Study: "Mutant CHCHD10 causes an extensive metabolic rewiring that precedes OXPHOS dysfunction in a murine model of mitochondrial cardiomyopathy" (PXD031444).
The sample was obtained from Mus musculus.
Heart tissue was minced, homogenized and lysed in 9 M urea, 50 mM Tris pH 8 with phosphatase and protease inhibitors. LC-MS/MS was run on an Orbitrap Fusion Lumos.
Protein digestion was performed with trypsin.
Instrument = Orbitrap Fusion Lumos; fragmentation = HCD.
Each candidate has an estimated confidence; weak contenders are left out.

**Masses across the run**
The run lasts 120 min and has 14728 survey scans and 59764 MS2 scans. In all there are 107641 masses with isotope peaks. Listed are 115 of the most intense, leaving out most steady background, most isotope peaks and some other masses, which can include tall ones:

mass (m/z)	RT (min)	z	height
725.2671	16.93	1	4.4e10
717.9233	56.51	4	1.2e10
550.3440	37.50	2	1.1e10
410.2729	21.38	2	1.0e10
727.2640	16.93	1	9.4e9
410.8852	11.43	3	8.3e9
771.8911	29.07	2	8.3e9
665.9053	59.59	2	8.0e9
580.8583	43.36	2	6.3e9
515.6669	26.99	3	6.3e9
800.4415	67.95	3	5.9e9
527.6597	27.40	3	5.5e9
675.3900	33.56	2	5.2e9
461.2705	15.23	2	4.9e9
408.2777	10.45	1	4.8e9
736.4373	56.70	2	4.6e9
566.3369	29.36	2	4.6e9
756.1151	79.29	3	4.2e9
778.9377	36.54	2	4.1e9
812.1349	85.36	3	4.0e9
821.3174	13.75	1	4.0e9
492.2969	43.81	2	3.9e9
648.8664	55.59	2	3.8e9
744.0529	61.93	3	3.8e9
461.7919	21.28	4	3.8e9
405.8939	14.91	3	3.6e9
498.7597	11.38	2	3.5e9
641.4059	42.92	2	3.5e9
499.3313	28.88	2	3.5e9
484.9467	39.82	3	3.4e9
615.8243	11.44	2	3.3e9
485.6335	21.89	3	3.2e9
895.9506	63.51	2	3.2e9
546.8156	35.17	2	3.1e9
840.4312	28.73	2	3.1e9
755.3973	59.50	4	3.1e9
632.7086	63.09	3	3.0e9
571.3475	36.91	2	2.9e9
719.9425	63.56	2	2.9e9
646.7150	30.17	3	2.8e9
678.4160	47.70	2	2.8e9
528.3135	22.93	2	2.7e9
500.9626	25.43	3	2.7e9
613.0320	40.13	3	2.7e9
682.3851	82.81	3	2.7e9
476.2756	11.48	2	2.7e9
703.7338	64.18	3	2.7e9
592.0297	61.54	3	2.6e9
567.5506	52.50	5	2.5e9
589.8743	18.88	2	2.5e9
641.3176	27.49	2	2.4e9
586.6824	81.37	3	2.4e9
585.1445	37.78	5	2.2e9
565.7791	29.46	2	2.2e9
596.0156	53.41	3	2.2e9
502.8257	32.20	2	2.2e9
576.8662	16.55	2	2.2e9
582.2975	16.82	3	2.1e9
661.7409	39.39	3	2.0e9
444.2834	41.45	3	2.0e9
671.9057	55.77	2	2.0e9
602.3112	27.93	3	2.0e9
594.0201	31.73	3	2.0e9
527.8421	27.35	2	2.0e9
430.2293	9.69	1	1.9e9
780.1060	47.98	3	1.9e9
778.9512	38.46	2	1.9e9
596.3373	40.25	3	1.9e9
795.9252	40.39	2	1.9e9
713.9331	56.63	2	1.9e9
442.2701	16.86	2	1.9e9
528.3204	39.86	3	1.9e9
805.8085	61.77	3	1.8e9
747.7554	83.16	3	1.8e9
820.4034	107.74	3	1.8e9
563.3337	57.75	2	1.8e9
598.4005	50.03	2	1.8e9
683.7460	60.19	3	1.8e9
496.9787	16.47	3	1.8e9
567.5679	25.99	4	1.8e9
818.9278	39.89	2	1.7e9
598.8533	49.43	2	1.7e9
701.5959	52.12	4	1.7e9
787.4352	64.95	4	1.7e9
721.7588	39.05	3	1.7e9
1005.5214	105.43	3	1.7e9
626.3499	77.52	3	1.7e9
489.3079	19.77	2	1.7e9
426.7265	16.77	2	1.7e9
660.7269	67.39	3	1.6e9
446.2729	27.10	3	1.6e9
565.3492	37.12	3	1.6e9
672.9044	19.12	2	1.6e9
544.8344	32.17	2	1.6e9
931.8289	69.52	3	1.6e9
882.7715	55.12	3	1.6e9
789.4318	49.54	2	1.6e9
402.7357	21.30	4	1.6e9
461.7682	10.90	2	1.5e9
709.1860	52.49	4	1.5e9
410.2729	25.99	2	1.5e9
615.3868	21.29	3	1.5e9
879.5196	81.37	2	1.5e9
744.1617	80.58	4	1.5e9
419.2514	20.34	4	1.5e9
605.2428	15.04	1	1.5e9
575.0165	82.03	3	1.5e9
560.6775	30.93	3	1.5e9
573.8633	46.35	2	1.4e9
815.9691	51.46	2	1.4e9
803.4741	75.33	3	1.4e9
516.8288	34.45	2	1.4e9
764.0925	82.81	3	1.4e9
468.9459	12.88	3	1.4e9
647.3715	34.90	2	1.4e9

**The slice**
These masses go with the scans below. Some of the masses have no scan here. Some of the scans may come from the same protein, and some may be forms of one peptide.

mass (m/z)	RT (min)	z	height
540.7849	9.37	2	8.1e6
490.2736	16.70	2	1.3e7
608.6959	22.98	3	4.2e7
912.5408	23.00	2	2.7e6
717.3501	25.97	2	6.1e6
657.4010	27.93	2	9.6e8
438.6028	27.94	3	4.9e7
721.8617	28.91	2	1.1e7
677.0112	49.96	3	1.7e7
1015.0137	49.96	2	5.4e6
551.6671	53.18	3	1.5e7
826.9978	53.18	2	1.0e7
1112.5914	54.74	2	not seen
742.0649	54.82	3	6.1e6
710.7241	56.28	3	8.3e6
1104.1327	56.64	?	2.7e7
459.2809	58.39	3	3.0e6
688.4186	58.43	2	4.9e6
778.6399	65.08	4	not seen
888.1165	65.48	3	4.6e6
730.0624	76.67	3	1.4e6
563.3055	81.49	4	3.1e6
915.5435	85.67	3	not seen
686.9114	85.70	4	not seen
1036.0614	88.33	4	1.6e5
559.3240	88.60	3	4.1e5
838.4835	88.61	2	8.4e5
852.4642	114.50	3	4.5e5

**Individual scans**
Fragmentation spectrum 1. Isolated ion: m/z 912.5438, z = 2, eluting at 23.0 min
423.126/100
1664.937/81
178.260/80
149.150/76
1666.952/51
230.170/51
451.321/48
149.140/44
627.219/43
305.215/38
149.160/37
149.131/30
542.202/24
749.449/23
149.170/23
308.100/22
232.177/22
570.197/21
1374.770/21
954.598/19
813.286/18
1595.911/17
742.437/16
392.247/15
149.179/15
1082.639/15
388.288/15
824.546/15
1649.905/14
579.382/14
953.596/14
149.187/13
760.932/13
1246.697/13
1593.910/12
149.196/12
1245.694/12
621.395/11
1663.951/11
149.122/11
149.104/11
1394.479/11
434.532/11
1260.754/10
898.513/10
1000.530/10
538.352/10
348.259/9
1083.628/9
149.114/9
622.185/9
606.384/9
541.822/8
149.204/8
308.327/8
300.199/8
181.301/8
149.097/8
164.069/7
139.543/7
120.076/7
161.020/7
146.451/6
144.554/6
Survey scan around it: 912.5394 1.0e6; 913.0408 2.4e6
Sequences that fit:
1. [TMTpro]-SK[TMTpro]EEYQK[TMTpro]: 90%
Source protein: Mitochondrial peptide methionine sulfoxide reductase (Msra, Q9D6Y7)
Assigned peaks: 451.321 y1, 579.382 y2, 742.437 y3, 1000.530 y5, 392.247 b1, 824.546 b2, 953.596 b3, 1082.639 b4, 541.822 b4²⁺, 1245.694 b5, 305.215 cleaved tag, 1246.697 b5 isotope

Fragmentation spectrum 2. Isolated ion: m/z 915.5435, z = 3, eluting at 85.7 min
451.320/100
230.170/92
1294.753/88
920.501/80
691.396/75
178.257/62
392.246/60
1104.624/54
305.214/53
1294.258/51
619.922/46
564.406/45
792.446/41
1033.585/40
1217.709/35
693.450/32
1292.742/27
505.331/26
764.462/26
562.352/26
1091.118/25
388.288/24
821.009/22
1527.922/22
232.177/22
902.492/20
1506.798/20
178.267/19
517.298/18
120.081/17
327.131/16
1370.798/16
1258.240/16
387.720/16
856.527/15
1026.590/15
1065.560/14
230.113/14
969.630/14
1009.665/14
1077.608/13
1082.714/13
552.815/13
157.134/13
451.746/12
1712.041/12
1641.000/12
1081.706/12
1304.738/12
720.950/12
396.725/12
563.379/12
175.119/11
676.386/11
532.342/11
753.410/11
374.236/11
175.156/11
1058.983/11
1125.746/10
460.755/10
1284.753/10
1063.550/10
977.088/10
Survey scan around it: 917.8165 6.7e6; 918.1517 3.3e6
Sequences that fit:
1. [TMTpro]-SLGETQLALSSDLK[TMTpro]ELK[TMTpro]: 99%
Source protein: Cytoskeleton-associated protein 4 (Ckap4, Q8BMK4)
Assigned peaks: 451.320 y1, 564.406 y2, 693.450 y3, 1125.746 y4, 563.379 y4²⁺, 619.922 y5²⁺, 720.950 y7²⁺, 1527.922 y8, 764.462 y8²⁺, 1641.000 y9, 821.009 y9²⁺, 1712.041 y10, 856.527 y10²⁺, 392.246 b1, 505.331 b2, 562.352 b3, 691.396 b4, 792.446 b5, 920.501 b6, 1033.585 b7, 1104.624 b8, 1217.709 b9, 1304.738 b10, 1506.798 b12, 1026.590 b14²⁺, 1091.118 b15²⁺, 902.492 b6-H2O, 230.113 internal TQ, 305.214 cleaved tag

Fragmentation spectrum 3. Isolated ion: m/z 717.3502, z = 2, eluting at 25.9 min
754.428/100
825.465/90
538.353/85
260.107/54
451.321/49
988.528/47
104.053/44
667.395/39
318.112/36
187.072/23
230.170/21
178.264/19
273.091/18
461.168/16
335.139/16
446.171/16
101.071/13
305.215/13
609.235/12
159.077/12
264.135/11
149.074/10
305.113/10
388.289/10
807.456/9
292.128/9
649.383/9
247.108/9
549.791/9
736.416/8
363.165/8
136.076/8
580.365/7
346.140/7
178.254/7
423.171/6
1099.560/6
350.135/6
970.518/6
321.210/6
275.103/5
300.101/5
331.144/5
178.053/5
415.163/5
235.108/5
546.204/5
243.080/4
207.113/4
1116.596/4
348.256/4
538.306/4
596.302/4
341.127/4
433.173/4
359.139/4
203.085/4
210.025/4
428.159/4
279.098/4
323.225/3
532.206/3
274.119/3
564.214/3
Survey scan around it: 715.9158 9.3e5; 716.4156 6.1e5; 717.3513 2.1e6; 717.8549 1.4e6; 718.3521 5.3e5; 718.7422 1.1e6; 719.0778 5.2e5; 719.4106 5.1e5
Sequences that fit:
1. DAMQYASESK[TMTpro]: 99%
Source protein: Clathrin heavy chain 1 (Cltc, Q68FD5)
Assigned peaks: 451.321 y1, 538.353 y2, 667.395 y3, 754.428 y4, 825.465 y5, 988.528 y6, 1116.596 y7, 187.072 b2, 318.112 b3, 446.171 b4, 609.235 b5, 649.383 y3-H2O, 736.416 y4-H2O, 807.456 y5-H2O, 970.518 y6-H2O, 1099.560 y7-NH3, 549.791 y7-H2O²⁺, 300.101 b3-H2O, 428.159 b4-H2O, 159.077 a2, 203.085 internal AM, 207.113 internal YA-CO, 235.108 internal YA, 260.107 internal MQ, 264.135 internal QY-CO, 292.128 internal QY, 331.144 internal AMQ, 363.165 internal QYA, 423.171 internal MQY, 101.071 immonium Q, 104.053 immonium M, 136.076 immonium Y, 305.215 cleaved tag

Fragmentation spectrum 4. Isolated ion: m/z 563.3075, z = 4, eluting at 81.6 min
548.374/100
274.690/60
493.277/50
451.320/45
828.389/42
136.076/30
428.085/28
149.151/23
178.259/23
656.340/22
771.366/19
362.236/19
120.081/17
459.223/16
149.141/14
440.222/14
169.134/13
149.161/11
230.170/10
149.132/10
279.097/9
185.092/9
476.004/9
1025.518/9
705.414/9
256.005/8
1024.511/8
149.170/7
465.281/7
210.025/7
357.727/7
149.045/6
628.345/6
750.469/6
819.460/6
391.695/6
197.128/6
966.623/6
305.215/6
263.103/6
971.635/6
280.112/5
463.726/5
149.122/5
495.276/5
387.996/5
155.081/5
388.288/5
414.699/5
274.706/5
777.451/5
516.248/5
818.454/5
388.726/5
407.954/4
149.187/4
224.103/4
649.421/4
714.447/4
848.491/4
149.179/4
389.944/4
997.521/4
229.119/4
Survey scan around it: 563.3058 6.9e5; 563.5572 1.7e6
Sequences that fit:
1. [TMTpro]-GMYDGPVFDLTTTPK[TMTpro]: 99%
Source protein: Dihydropyrimidinase-related protein 3 (Dpysl3, Q62188)
Assigned peaks: 451.320 y1, 548.374 y2, 274.690 y2²⁺, 649.421 y3, 750.469 y4, 362.236 b1, 493.277 b2, 656.340 b3, 771.366 b4, 828.389 b5, 1024.511 b7, 465.281 a2, 628.345 a3, 155.081 internal GP, 169.134 internal PV-CO, 197.128 internal PV, 229.119 internal DL, 263.103 internal FD, 279.097 internal YD, 459.223 internal PVFD, 120.081 immonium F, 136.076 immonium Y, 305.215 cleaved tag, 1025.518 b7 isotope

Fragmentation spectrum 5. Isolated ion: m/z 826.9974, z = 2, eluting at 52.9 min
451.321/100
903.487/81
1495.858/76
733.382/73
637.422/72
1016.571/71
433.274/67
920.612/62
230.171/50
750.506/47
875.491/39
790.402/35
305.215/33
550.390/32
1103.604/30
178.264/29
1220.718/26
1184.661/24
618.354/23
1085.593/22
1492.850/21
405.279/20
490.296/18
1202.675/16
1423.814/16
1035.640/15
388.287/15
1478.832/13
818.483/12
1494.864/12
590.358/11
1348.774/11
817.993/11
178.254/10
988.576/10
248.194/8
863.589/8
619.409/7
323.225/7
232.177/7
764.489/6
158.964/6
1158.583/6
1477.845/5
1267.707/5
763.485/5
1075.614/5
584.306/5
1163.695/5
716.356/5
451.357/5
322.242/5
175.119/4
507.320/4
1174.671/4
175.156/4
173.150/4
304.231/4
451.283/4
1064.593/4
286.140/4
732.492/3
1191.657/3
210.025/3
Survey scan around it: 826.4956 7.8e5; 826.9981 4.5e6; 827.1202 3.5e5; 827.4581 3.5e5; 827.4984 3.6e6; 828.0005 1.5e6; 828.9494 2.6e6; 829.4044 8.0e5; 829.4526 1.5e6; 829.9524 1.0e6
Sequences that fit:
1. [TMTpro]-QGQDGLLSVK[TMTpro]: 99%
Source protein: Endoplasmic reticulum resident protein 29 (Erp29, P57759)
Assigned peaks: 451.321 y1, 550.390 y2, 637.422 y3, 750.506 y4, 863.589 y5, 920.612 y6, 1035.640 y7, 1163.695 y8, 1220.718 y9, 433.274 b1, 490.296 b2, 618.354 b3, 733.382 b4, 790.402 b5, 903.487 b6, 1016.571 b7, 1103.604 b8, 1202.675 b9, 619.409 y3-H2O, 732.492 y4-H2O, 716.356 b4-NH3, 1085.593 b8-H2O, 1184.661 b9-H2O, 405.279 a1, 590.358 a3, 875.491 a6, 988.576 a7, 1075.614 a8, 1174.671 a9, 817.993 precursor-H2O²⁺, 818.483 precursor-NH3²⁺, 286.140 internal DGL, 305.215 cleaved tag

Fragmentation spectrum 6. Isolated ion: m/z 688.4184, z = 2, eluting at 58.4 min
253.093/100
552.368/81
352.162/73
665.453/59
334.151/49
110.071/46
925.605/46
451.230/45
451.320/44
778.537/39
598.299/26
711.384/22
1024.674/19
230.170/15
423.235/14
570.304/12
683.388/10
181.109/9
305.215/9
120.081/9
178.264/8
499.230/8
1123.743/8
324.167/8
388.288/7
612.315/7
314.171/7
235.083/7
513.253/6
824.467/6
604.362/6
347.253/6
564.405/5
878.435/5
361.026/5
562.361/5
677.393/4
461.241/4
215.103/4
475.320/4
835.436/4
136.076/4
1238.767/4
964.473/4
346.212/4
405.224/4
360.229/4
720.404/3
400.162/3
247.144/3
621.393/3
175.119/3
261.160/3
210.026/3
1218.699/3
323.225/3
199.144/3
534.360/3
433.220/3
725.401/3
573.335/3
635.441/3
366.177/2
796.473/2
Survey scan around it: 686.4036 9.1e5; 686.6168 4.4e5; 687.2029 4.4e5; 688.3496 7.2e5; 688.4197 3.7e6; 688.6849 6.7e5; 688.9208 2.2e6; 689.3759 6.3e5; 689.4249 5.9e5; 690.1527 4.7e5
Sequences that fit:
1. HDVVFLITK[TMTpro]: 99%
Source protein: Clathrin heavy chain 1 (Cltc, Q68FD5)
Assigned peaks: 451.320 y1, 552.368 y2, 665.453 y3, 778.537 y4, 925.605 y5, 1024.674 y6, 1123.743 y7, 1238.767 y8, 253.093 b2, 352.162 b3, 451.230 b4, 598.299 b5, 711.384 b6, 824.467 b7, 534.360 y2-H2O, 235.083 b2-H2O, 334.151 b3-H2O, 433.220 b4-H2O, 324.167 a3, 423.235 a4, 570.304 a5, 683.388 a6, 796.473 a7, 199.144 internal VV, 215.103 internal DV, 247.144 internal VF, 261.160 internal FL, 314.171 internal DVV, 346.212 internal VVF, 360.229 internal VFL, 461.241 internal DVVF, 110.071 immonium H, 120.081 immonium F, 305.215 cleaved tag

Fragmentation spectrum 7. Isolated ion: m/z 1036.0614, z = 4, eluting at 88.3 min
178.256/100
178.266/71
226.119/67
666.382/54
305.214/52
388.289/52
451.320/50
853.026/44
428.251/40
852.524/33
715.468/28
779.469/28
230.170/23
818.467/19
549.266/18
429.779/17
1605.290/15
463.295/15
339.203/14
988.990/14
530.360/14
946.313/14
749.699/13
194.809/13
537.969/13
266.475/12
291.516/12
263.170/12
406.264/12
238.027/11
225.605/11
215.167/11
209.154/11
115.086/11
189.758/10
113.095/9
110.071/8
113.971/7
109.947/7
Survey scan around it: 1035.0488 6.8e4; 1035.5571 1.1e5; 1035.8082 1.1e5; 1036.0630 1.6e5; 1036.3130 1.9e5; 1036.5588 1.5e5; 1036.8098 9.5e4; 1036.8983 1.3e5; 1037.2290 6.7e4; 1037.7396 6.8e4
Sequences that fit:
1. [TMTpro]-TLM[Oxidation]IPGPQLK[TMTpro]PWEEYEETQGEAQK[TMTpro]PQLA selected as M+1: 55%
2. something unlisted: 45%
Source protein: Large ribosomal subunit protein mL45 (Mrpl45, Q9D0Q7), if the peptide is right
Assigned peaks: 428.251 y4, 406.264 b1, 666.382 b3, 779.469 b4, 852.524 b10²⁺, 715.468 b4-CH4SO, 305.214 cleaved tag, 853.026 b10²⁺ isotope

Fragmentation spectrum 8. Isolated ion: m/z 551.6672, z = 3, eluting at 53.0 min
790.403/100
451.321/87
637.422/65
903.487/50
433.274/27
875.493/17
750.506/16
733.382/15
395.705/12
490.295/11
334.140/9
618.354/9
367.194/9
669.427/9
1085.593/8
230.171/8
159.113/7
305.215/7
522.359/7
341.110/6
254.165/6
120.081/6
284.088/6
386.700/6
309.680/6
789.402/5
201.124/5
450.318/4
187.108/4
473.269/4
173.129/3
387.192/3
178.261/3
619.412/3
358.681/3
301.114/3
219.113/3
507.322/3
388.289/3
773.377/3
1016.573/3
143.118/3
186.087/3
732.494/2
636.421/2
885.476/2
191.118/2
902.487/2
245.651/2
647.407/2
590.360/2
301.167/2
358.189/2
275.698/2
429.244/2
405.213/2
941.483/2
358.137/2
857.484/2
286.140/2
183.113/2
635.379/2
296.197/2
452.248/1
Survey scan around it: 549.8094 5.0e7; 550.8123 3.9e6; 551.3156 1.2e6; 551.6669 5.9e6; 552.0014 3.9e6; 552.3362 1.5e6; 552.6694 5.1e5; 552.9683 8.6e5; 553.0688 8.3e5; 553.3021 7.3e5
The same neutral mass as scan 5, at another charge and at about the same time. The peaks in common include scan 5's b3, b4, b5, b6, b7, y1, y3 and y4.
Sequences that fit:
1. [TMTpro]-QGQDGLLSVK[TMTpro]: 99%
Source protein: Endoplasmic reticulum resident protein 29 (Erp29, P57759)
Assigned peaks: 451.321 y1, 275.698 y2²⁺, 637.422 y3, 750.506 y4, 433.274 b1, 490.295 b2, 618.354 b3, 733.382 b4, 790.403 b5, 903.487 b6, 1016.573 b7, 619.412 y3-H2O, 732.494 y4-H2O, 473.269 b2-NH3, 773.377 b5-NH3, 885.476 b6-H2O, 1085.593 b8-H2O, 590.360 a3, 875.493 a6, 159.113 internal SV-CO, 173.129 internal LS-CO, 183.113 internal LS-H2O, 186.087 internal GQ, 187.108 internal SV, 201.124 internal LS, 286.140 internal DGL, 301.114 internal GQD, 358.137 internal GQDG, 305.215 cleaved tag

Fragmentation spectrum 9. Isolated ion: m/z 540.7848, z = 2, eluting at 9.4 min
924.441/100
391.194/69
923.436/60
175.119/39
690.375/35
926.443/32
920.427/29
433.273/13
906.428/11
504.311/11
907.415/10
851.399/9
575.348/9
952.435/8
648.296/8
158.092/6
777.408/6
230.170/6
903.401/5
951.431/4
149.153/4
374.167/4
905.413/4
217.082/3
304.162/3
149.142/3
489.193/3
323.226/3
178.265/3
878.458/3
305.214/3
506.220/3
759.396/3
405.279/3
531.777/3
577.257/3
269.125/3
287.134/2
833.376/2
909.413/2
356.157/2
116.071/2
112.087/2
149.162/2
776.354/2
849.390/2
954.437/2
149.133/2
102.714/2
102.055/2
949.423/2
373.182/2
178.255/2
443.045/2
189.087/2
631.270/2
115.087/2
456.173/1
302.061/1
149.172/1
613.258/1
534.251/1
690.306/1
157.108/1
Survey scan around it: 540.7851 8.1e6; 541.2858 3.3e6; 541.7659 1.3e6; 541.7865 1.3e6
Sequences that fit:
1. [TMTpro]-QAADSER: 99%
Source protein: Cytoskeleton-associated protein 4 (Ckap4, Q8BMK4)
Assigned peaks: 175.119 y1, 304.162 y2, 391.194 y3, 506.220 y4, 577.257 y5, 648.296 y6, 433.273 b1, 504.311 b2, 575.348 b3, 690.375 b4, 777.408 b5, 157.108 y1-H2O, 158.092 y1-NH3, 287.134 y2-NH3, 373.182 y3-H2O, 374.167 y3-NH3, 489.193 y4-NH3, 631.270 y6-NH3, 759.396 b5-H2O, 405.279 a1, 531.777 precursor-H2O²⁺, 102.055 immonium E, 112.087 immonium R-NH3, 305.214 cleaved tag

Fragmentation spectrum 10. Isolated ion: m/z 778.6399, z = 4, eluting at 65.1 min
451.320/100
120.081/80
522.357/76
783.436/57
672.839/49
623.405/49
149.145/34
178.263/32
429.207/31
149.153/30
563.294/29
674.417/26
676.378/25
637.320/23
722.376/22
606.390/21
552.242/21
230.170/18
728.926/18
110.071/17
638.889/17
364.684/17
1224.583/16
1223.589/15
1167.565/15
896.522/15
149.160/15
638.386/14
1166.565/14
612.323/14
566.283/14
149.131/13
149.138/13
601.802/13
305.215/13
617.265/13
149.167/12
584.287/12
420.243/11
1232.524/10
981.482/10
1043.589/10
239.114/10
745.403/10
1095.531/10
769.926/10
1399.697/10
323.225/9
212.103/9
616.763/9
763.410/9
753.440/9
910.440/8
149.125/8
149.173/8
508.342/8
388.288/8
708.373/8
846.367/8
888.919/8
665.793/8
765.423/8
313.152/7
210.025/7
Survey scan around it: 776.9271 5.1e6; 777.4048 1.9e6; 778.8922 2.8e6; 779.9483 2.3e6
Sequences that fit:
1. HTGPGILSM[Oxidation]ANAGPNTNGSQFFIC[Carbamidomethyl]TAK[TMTpro]: 99%
Source protein: Peptidyl-prolyl cis-trans isomerase A (Ppia, P17742)
Assigned peaks: 451.320 y1, 522.357 y2, 623.405 y3, 783.436 y4, 896.522 y5, 1043.589 y6, 239.114 b2, 563.294 b6, 676.378 b7, 763.410 b8, 910.440 b9, 981.482 b10, 1095.531 b11, 1166.565 b12, 1223.589 b13, 765.423 y4-H2O, 1399.697 y24-H2O²⁺, 745.403 b8-H2O, 212.103 internal PN, 313.152 internal PNT, 110.071 immonium H, 120.081 immonium F, 305.215 cleaved tag, 1167.565 b12 isotope, 1224.583 b13 isotope

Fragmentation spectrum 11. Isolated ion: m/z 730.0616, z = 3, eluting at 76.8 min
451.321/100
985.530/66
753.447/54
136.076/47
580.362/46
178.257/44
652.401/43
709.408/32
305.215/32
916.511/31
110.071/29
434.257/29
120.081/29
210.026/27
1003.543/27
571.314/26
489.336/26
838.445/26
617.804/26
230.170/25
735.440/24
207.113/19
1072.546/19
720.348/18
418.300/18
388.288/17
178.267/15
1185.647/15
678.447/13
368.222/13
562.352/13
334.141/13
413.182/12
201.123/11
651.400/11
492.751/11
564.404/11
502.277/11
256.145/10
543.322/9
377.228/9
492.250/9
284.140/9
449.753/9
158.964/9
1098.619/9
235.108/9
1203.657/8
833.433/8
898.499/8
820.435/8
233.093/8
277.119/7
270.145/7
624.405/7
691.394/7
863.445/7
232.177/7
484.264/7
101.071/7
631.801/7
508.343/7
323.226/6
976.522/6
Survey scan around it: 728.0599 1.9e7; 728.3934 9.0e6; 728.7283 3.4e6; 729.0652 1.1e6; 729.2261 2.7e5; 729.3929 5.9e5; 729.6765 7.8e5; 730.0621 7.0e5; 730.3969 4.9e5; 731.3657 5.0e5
Sequences that fit:
1. [TMTpro]-IAYTYSISFEEEK[TMTpro]: 99%
Source protein: Transmembrane 9 superfamily member 2 (Tm9sf2, P58021)
Assigned peaks: 451.321 y1, 580.362 y2, 709.408 y3, 838.445 y4, 1072.546 y6, 1185.647 y7, 418.300 b1, 489.336 b2, 652.401 b3, 753.447 b4, 916.511 b5, 1003.543 b6, 1203.657 b8, 562.352 y2-H2O, 691.394 y3-H2O, 820.435 y4-H2O, 735.440 b4-H2O, 898.499 b5-H2O, 1098.619 b7-H2O, 624.405 a3, 201.123 internal SI, 207.113 internal AY-CO, 235.108 internal AY, 277.119 internal FE, 120.081 immonium F, 136.076 immonium Y, 305.215 cleaved tag

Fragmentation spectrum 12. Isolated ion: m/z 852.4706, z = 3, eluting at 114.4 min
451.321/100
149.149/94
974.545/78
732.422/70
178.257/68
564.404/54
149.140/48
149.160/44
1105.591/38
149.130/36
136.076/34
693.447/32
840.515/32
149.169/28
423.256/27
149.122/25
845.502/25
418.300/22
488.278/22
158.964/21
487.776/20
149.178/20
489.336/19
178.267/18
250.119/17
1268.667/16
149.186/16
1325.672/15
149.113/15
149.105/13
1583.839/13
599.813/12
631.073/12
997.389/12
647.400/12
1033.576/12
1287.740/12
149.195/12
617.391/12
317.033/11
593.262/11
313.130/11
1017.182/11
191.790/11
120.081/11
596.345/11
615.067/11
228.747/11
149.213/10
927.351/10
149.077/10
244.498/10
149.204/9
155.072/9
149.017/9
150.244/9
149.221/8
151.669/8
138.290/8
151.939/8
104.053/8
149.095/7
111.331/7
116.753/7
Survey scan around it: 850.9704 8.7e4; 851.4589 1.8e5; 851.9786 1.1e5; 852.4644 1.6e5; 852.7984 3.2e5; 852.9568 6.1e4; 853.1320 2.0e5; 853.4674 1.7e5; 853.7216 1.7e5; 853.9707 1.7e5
Sequences that fit:
1. [TMTpro]-IAQDLEMYGINYFEIK[TMTpro]: 90%
Source protein: Ezrin (Ezr, P26040)
Assigned peaks: 451.321 y1, 564.404 y2, 693.447 y3, 840.515 y4, 1287.740 y8, 418.300 b1, 489.336 b2, 617.391 b3, 732.422 b4, 845.502 b5, 974.545 b6, 1105.591 b7, 1268.667 b8, 1325.672 b9, 104.053 immonium M, 120.081 immonium F, 136.076 immonium Y

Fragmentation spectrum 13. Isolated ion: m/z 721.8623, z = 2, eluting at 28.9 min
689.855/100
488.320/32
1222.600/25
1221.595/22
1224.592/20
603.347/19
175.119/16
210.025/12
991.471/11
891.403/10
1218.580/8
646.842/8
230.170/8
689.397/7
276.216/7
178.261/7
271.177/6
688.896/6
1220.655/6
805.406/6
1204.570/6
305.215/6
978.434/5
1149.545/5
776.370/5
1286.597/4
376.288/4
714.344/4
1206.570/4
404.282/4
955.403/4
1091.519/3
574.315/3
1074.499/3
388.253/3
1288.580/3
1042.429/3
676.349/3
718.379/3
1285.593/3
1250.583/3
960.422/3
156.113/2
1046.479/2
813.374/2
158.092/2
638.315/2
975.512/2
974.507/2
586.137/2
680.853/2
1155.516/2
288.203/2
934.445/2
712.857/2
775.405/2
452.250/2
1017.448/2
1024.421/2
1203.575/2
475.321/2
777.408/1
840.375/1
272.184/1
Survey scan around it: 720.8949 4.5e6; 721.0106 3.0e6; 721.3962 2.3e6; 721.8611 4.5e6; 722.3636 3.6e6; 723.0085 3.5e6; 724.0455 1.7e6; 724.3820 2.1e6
Sequences that fit:
1. [TMTpro]-M[Oxidation]GESDDSILR: 99%
Source protein: Small ribosomal subunit protein eS21 (Rps21, Q9CQR2)
Assigned peaks: 175.119 y1, 288.203 y2, 488.320 y4, 603.347 y5, 718.379 y6, 805.406 y7, 934.445 y8, 991.471 y9, 452.250 b1, 638.315 b3, 840.375 b5, 955.403 b6, 1042.429 b7, 1155.516 b8, 158.092 y1-NH3, 271.177 y2-NH3, 574.315 b3-CH4SO, 776.370 b5-CH4SO, 891.403 b6-CH4SO, 978.434 b7-CH4SO, 1024.421 b7-H2O, 1091.519 b8-CH4SO, 1250.583 b9-H2O, 712.857 precursor-H2O²⁺, 305.215 cleaved tag

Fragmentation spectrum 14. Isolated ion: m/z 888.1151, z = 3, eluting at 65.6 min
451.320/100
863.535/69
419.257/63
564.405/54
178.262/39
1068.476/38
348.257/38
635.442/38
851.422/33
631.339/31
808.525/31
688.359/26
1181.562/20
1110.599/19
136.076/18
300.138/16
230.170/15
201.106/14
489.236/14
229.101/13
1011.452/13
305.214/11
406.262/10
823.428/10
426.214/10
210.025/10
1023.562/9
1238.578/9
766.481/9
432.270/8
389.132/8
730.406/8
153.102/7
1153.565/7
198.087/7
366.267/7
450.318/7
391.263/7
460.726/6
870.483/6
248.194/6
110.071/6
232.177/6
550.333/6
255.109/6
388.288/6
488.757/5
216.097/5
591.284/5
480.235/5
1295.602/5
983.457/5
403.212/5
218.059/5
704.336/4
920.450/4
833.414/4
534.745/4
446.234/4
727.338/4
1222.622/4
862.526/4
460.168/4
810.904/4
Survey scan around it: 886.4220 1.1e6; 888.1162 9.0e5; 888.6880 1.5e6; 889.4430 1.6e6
Sequences that fit:
1. [TMTpro]-NPDGYC[Carbamidomethyl]GLGGTGVSC[Carbamidomethyl]PMAIK[TMTpro]: 99%
Source protein: Mitochondrial peptide methionine sulfoxide reductase (Msra, Q9D6Y7)
Assigned peaks: 451.320 y1, 564.405 y2, 635.442 y3, 766.481 y4, 863.535 y5, 432.270 y5²⁺, 1023.562 y6, 1110.599 y7, 419.257 b1, 631.339 b3, 688.359 b4, 851.422 b5, 1011.452 b6, 1068.476 b7, 1181.562 b8, 1238.578 b9, 1295.602 b10, 833.414 b5-H2O, 391.263 a1, 823.428 a5, 983.457 a6, 1153.565 a8, 198.087 internal GGT-H2O, 201.106 internal PM-CO, 216.097 internal GGT, 218.059 internal C[Carbamidomethyl]G, 229.101 internal PM, 300.138 internal PMA, 389.132 internal C[Carbamidomethyl]PM, 460.168 internal C[Carbamidomethyl]PMA, 136.076 immonium Y, 305.214 cleaved tag

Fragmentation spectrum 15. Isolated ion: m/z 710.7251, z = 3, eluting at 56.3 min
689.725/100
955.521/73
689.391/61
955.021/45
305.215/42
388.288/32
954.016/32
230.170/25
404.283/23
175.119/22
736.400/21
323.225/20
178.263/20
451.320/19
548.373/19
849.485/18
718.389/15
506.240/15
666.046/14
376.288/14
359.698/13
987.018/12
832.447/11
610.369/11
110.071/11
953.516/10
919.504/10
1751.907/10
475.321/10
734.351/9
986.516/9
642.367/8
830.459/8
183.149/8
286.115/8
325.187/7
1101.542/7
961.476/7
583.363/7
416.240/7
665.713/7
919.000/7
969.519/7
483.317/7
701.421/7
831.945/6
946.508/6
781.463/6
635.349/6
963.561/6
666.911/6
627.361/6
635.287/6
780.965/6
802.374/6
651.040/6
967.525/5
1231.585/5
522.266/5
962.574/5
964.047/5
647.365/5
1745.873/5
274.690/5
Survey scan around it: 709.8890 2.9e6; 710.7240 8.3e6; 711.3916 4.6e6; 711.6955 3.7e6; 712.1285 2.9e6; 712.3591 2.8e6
Sequences that fit:
1. [TMTpro]-VK[TMTpro]EGM[Oxidation]NIVEAMER: 90%
Source protein: Peptidyl-prolyl cis-trans isomerase A (Ppia, P17742)
Assigned peaks: 175.119 y1, 506.240 y4, 635.287 y5, 734.351 y6, 961.476 y8, 404.283 b1, 483.317 b3²⁺, 642.367 b6²⁺, 1101.542 y10-CH4SO, 969.519 b12-H2O²⁺, 376.288 a1, 689.391 precursor-CH4SO³⁺, 305.215 cleaved tag, 689.725 precursor-CH4SO³⁺ isotope

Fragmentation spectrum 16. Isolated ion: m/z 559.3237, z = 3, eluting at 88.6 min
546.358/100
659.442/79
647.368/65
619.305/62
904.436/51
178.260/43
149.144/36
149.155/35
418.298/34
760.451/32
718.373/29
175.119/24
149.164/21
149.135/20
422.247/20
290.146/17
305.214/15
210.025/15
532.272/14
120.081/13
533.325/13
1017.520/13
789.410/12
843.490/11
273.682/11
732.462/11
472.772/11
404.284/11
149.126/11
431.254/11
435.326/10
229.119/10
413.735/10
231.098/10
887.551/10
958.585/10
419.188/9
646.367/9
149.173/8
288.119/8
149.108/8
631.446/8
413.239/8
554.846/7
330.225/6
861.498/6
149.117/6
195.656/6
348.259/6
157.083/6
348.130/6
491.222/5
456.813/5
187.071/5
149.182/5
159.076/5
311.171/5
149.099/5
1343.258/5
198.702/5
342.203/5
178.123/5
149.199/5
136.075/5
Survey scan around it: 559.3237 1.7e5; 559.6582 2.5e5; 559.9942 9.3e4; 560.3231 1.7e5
Sequences that fit:
1. [TMTpro]-LQILDAVSLEDR: 99%
Source protein: Lon protease homolog 2, peroxisomal (Lonp2, Q9DBN5)
Assigned peaks: 175.119 y1, 290.146 y2, 419.188 y3, 532.272 y4, 619.305 y5, 718.373 y6, 789.410 y7, 904.436 y8, 1017.520 y9, 418.298 b1, 546.358 b2, 659.442 b3, 887.551 b5, 958.585 b6, 631.446 a3, 159.076 internal DA-CO, 187.071 internal DA, 229.119 internal LD, 342.203 internal ILD, 413.239 internal ILDA, 305.214 cleaved tag

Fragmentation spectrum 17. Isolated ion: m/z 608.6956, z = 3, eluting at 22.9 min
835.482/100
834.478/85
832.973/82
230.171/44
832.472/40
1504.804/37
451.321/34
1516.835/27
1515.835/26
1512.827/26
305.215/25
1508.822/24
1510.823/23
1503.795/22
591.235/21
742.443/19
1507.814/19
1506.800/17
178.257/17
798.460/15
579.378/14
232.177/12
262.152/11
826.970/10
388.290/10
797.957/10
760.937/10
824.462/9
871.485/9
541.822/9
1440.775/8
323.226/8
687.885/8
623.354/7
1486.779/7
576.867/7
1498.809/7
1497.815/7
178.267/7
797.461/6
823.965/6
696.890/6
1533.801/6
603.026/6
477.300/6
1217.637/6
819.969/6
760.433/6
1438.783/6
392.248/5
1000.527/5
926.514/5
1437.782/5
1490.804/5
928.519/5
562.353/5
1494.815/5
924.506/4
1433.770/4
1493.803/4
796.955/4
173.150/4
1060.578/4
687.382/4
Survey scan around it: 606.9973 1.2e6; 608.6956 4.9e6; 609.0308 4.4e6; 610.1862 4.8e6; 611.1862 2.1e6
Same neutral mass as scan 1, in a different charge state and at about the same time. Shared peaks include that scan's b1, b4²⁺, y1, y2, y3 and y5.
Sequences that fit:
1. [TMTpro]-SK[TMTpro]EEYQK[TMTpro]: 90%
Source protein: Mitochondrial peptide methionine sulfoxide reductase (Msra, Q9D6Y7)
Assigned peaks: 451.321 y1, 579.378 y2, 742.443 y3, 871.485 y4, 1000.527 y5, 392.248 b1, 477.300 b3²⁺, 541.822 b4²⁺, 623.354 b5²⁺, 687.382 b6²⁺, 562.353 y2-NH3, 603.026 precursor-NH3³⁺, 305.215 cleaved tag

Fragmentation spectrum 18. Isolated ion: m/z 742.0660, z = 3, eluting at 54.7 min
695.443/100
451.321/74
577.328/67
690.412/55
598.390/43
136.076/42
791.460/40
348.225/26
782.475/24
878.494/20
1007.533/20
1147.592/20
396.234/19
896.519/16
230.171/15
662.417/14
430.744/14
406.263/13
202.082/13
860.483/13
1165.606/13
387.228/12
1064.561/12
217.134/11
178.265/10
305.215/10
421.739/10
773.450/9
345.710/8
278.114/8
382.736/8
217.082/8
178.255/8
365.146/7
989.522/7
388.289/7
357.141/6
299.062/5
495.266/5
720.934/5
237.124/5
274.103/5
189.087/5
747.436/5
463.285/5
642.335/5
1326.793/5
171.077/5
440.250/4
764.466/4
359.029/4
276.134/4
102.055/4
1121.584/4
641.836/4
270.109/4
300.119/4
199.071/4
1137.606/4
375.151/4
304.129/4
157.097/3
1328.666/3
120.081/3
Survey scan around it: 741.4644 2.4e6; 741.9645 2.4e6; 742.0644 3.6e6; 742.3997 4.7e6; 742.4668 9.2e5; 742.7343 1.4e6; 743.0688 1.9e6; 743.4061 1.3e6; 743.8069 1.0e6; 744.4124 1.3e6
Sequences that fit:
1. [TMTpro]-TGNITSEGTYNSPFK[TMTpro]: 99%
Source protein: Peroxisomal acyl-coenzyme A oxidase 3 (Acox3, Q9EPL9)
Assigned peaks: 451.321 y1, 598.390 y2, 695.443 y3, 348.225 y3²⁺, 782.475 y4, 896.519 y5, 406.263 b1, 463.285 b2, 577.328 b3, 690.412 b4, 791.460 b5, 878.494 b6, 1007.533 b7, 1064.561 b8, 1165.606 b9, 1328.666 b10, 764.466 y4-H2O, 382.736 y4-H2O²⁺, 440.250 y5-NH3²⁺, 773.450 b5-H2O, 860.483 b6-H2O, 989.522 b7-H2O, 1147.592 b9-H2O, 662.417 a4, 1137.606 a9, 171.077 internal TS-H2O, 189.087 internal TS, 199.071 internal SE-H2O, 202.082 internal NS, 217.082 internal SE, 274.103 internal SEG, 278.114 internal YN, 365.146 internal YNS, 375.151 internal TSEG, 102.055 immonium E, 120.081 immonium F, 136.076 immonium Y, 305.215 cleaved tag

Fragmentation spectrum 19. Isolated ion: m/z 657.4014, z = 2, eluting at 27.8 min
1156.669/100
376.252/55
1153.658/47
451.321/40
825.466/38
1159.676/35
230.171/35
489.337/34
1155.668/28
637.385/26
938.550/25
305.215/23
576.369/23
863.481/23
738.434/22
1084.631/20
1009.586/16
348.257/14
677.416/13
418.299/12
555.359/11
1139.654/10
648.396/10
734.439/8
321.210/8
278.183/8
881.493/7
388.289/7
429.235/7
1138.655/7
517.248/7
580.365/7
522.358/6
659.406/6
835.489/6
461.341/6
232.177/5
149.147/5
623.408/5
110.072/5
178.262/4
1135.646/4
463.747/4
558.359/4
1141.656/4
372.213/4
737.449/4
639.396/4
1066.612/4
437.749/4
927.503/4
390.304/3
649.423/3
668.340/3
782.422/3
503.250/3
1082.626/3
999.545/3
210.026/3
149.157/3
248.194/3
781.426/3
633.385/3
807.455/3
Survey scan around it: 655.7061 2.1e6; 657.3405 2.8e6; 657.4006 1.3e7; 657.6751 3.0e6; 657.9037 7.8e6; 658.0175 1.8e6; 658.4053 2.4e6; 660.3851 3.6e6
Sequences that fit:
1. [TMTpro]-ALSTGEK[TMTpro]: 99%
Source protein: Peptidyl-prolyl cis-trans isomerase A (Ppia, P17742)
Assigned peaks: 451.321 y1, 580.365 y2, 637.385 y3, 738.434 y4, 825.466 y5, 938.550 y6, 376.252 b1, 489.337 b2, 576.369 b3, 677.416 b4, 734.439 b5, 863.481 b6, 807.455 y5-H2O, 558.359 b3-H2O, 659.406 b4-H2O, 348.257 a1, 461.341 a2, 649.423 a4, 835.489 a6, 648.396 precursor-H2O²⁺, 305.215 cleaved tag

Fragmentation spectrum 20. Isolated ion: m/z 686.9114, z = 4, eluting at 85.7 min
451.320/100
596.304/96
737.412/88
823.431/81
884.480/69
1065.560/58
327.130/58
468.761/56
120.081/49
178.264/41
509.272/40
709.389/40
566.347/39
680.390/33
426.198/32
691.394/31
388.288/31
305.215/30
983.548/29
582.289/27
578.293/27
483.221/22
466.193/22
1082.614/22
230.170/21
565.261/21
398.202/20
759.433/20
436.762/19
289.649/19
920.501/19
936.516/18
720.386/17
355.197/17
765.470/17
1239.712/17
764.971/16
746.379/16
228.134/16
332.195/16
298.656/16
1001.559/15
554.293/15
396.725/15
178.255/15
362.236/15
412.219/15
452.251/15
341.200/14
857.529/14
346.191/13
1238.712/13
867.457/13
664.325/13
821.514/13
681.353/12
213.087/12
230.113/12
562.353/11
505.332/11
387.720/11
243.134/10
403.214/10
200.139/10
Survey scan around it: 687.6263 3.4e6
Same neutral mass as scan 2, at another charge and at about the same time. The peaks in common include scan 2's b2, b3, b4, b6 and y1.
Sequences that fit:
1. [TMTpro]-SLGETQLALSSDLK[TMTpro]ELK[TMTpro]: 90%
Source protein: Cytoskeleton-associated protein 4 (Ckap4, Q8BMK4)
Assigned peaks: 451.320 y1, 505.332 b2, 562.353 b3, 691.394 b4, 920.501 b6, 1082.614 b15-NH3²⁺, 305.215 cleaved tag

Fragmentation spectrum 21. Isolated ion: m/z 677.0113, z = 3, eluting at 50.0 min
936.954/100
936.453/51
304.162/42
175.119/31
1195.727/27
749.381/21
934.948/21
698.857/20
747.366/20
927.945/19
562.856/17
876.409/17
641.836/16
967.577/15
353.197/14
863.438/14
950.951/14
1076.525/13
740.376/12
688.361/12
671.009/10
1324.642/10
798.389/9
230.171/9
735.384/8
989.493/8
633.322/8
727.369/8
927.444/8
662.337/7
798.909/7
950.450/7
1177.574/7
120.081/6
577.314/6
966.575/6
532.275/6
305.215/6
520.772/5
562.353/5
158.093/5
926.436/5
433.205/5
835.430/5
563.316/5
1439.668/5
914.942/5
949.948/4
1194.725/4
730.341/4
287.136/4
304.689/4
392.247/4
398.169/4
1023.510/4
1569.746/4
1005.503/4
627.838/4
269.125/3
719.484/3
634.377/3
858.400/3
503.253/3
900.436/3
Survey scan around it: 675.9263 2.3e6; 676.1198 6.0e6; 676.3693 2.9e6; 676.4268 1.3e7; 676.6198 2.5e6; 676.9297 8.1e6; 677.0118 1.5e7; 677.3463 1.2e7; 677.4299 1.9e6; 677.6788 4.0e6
Sequences that fit:
1. [TMTpro]-ERDFTSLENTVEER: 99%
Source protein: Cytoskeleton-associated protein 4 (Ckap4, Q8BMK4)
Assigned peaks: 175.119 y1, 304.162 y2, 433.205 y3, 532.275 y4, 633.322 y5, 747.366 y6, 876.409 y7, 989.493 y8, 1076.525 y9, 1177.574 y10, 1324.642 y11, 1439.668 y12, 798.389 y13²⁺, 353.197 b3²⁺, 520.772 b6²⁺, 577.314 b7²⁺, 641.836 b8²⁺, 698.857 b9²⁺, 749.381 b10²⁺, 798.909 b11²⁺, 863.438 b12²⁺, 158.093 y1-NH3, 287.136 y2-NH3, 730.341 y6-NH3, 858.400 y7-H2O, 688.361 b3-NH3, 835.430 b4-NH3, 1023.510 b6-NH3, 740.376 b10-H2O²⁺, 671.009 precursor-H2O³⁺, 120.081 immonium F, 305.215 cleaved tag

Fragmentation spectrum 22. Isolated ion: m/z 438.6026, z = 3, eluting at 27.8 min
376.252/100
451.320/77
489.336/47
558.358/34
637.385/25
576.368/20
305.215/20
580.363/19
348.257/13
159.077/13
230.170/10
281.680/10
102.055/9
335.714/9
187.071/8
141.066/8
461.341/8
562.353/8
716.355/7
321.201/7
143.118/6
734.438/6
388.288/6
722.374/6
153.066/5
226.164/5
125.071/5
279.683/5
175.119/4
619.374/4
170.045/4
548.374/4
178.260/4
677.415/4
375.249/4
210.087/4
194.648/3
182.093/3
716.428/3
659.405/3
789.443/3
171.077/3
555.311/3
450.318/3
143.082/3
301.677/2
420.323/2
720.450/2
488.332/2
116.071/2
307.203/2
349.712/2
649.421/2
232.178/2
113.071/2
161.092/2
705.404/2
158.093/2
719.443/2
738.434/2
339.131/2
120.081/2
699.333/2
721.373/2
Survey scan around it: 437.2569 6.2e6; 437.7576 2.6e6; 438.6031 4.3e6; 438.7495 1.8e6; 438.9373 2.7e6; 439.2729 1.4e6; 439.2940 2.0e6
The same neutral mass as scan 19, in a different charge state and at about the same time. Recurring here: that scan's b2, b3, b4, b5, y1, y2, y3 and y4.
Sequences that fit:
1. [TMTpro]-ALSTGEK[TMTpro]: 99%
Source protein: Peptidyl-prolyl cis-trans isomerase A (Ppia, P17742)
Assigned peaks: 451.320 y1, 226.164 y1²⁺, 580.363 y2, 637.385 y3, 738.434 y4, 376.252 b1, 489.336 b2, 576.368 b3, 677.415 b4, 734.438 b5, 562.353 y2-H2O, 281.680 y2-H2O²⁺, 619.374 y3-H2O, 558.358 b3-H2O, 659.405 b4-H2O, 716.428 b5-H2O, 348.257 a1, 461.341 a2, 548.374 a3, 649.421 a4, 141.066 internal TG-H2O, 159.077 internal TG, 187.071 internal GE, 102.055 immonium E, 305.215 cleaved tag

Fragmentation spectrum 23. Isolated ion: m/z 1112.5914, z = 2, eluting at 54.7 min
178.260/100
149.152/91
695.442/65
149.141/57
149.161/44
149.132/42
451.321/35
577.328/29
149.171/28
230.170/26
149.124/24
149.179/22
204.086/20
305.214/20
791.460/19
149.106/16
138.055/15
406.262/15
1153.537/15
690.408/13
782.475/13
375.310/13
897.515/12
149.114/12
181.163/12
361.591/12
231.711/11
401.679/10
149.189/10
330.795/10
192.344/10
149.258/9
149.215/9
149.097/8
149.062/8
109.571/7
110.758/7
Same neutral mass as scan 18, in a different charge state and at about the same time. Shared peaks include scan 18's b1, b3, b4, b5, y1, y3 and y4.
Sequences that fit:
1. [TMTpro]-TGNITSEGTYNSPFK[TMTpro]: 99%
Source protein: Peroxisomal acyl-coenzyme A oxidase 3 (Acox3, Q9EPL9)
Assigned peaks: 451.321 y1, 695.442 y3, 782.475 y4, 406.262 b1, 577.328 b3, 690.408 b4, 791.460 b5, 305.214 cleaved tag

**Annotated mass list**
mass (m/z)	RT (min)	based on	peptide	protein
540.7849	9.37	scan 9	[TMTpro]-QAADSER	Ckap4
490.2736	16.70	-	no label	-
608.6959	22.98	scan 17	[TMTpro]-SK[TMTpro]EEYQK[TMTpro]	Msra
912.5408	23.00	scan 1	[TMTpro]-SK[TMTpro]EEYQK[TMTpro]	Msra
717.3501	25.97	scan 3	DAMQYASESK[TMTpro]	Cltc
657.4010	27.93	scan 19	[TMTpro]-ALSTGEK[TMTpro]	Ppia
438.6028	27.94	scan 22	[TMTpro]-ALSTGEK[TMTpro]	Ppia
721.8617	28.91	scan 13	[TMTpro]-M[Oxidation]GESDDSILR	Rps21
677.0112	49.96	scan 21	[TMTpro]-ERDFTSLENTVEER	Ckap4
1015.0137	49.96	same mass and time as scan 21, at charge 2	[TMTpro]-ERDFTSLENTVEER	Ckap4
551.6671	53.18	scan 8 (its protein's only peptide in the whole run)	[TMTpro]-QGQDGLLSVK[TMTpro]	Erp29 (rests on one peptide)
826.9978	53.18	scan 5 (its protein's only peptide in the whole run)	[TMTpro]-QGQDGLLSVK[TMTpro]	Erp29 (rests on one peptide)
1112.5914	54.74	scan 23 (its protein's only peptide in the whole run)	[TMTpro]-TGNITSEGTYNSPFK[TMTpro]	Acox3 (rests on one peptide)
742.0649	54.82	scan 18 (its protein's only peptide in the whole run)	[TMTpro]-TGNITSEGTYNSPFK[TMTpro]	Acox3 (rests on one peptide)
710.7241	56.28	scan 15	[TMTpro]-VK[TMTpro]EGM[Oxidation]NIVEAMER	Ppia
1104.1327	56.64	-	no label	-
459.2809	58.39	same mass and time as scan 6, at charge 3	HDVVFLITK[TMTpro]	Cltc
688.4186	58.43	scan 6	HDVVFLITK[TMTpro]	Cltc
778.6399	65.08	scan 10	HTGPGILSM[Oxidation]ANAGPNTNGSQFFIC[Carbamidomethyl]TAK[TMTpro]	Ppia
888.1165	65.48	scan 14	[TMTpro]-NPDGYC[Carbamidomethyl]GLGGTGVSC[Carbamidomethyl]PMAIK[TMTpro]	Msra
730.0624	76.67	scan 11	[TMTpro]-IAYTYSISFEEEK[TMTpro]	Tm9sf2
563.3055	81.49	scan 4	[TMTpro]-GMYDGPVFDLTTTPK[TMTpro]	Dpysl3
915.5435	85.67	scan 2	[TMTpro]-SLGETQLALSSDLK[TMTpro]ELK[TMTpro]	Ckap4
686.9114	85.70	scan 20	[TMTpro]-SLGETQLALSSDLK[TMTpro]ELK[TMTpro]	Ckap4
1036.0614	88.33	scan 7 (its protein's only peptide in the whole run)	[TMTpro]-TLM[Oxidation]IPGPQLK[TMTpro]PWEEYEETQGEAQK[TMTpro]PQLA selected as M+1 (uncertain)	Mrpl45, if the peptide is right (rests on one peptide)
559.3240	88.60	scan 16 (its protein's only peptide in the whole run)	[TMTpro]-LQILDAVSLEDR	Lonp2 (rests on one peptide)
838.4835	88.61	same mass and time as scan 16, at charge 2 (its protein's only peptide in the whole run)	[TMTpro]-LQILDAVSLEDR	Lonp2 (rests on one peptide)
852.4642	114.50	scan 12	[TMTpro]-IAQDLEMYGINYFEIK[TMTpro]	Ezr

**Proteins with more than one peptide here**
- Scans 1, 14 and 17: 2 peptides of Mitochondrial peptide methionine sulfoxide reductase (Msra, Q9D6Y7). These scans cover residues 173-179 and 213-232 of its 233 residues.
- Scans 2, 9, 20 and 21: 3 peptides of Cytoskeleton-associated protein 4 (Ckap4, Q8BMK4). These scans cover residues 206-219, 320-326 and 450-466 of its 575 residues.
- Scans 3 and 6: 2 peptides of Clathrin heavy chain 1 (Cltc, Q68FD5). These scans cover residues 270-278 and 1536-1545 of its 1675 residues.
- Scans 10, 15, 19 and 22: 3 peptides of Peptidyl-prolyl cis-trans isomerase A (Ppia, P17742). These scans cover residues 38-44, 92-118 and 132-144 of its 164 residues.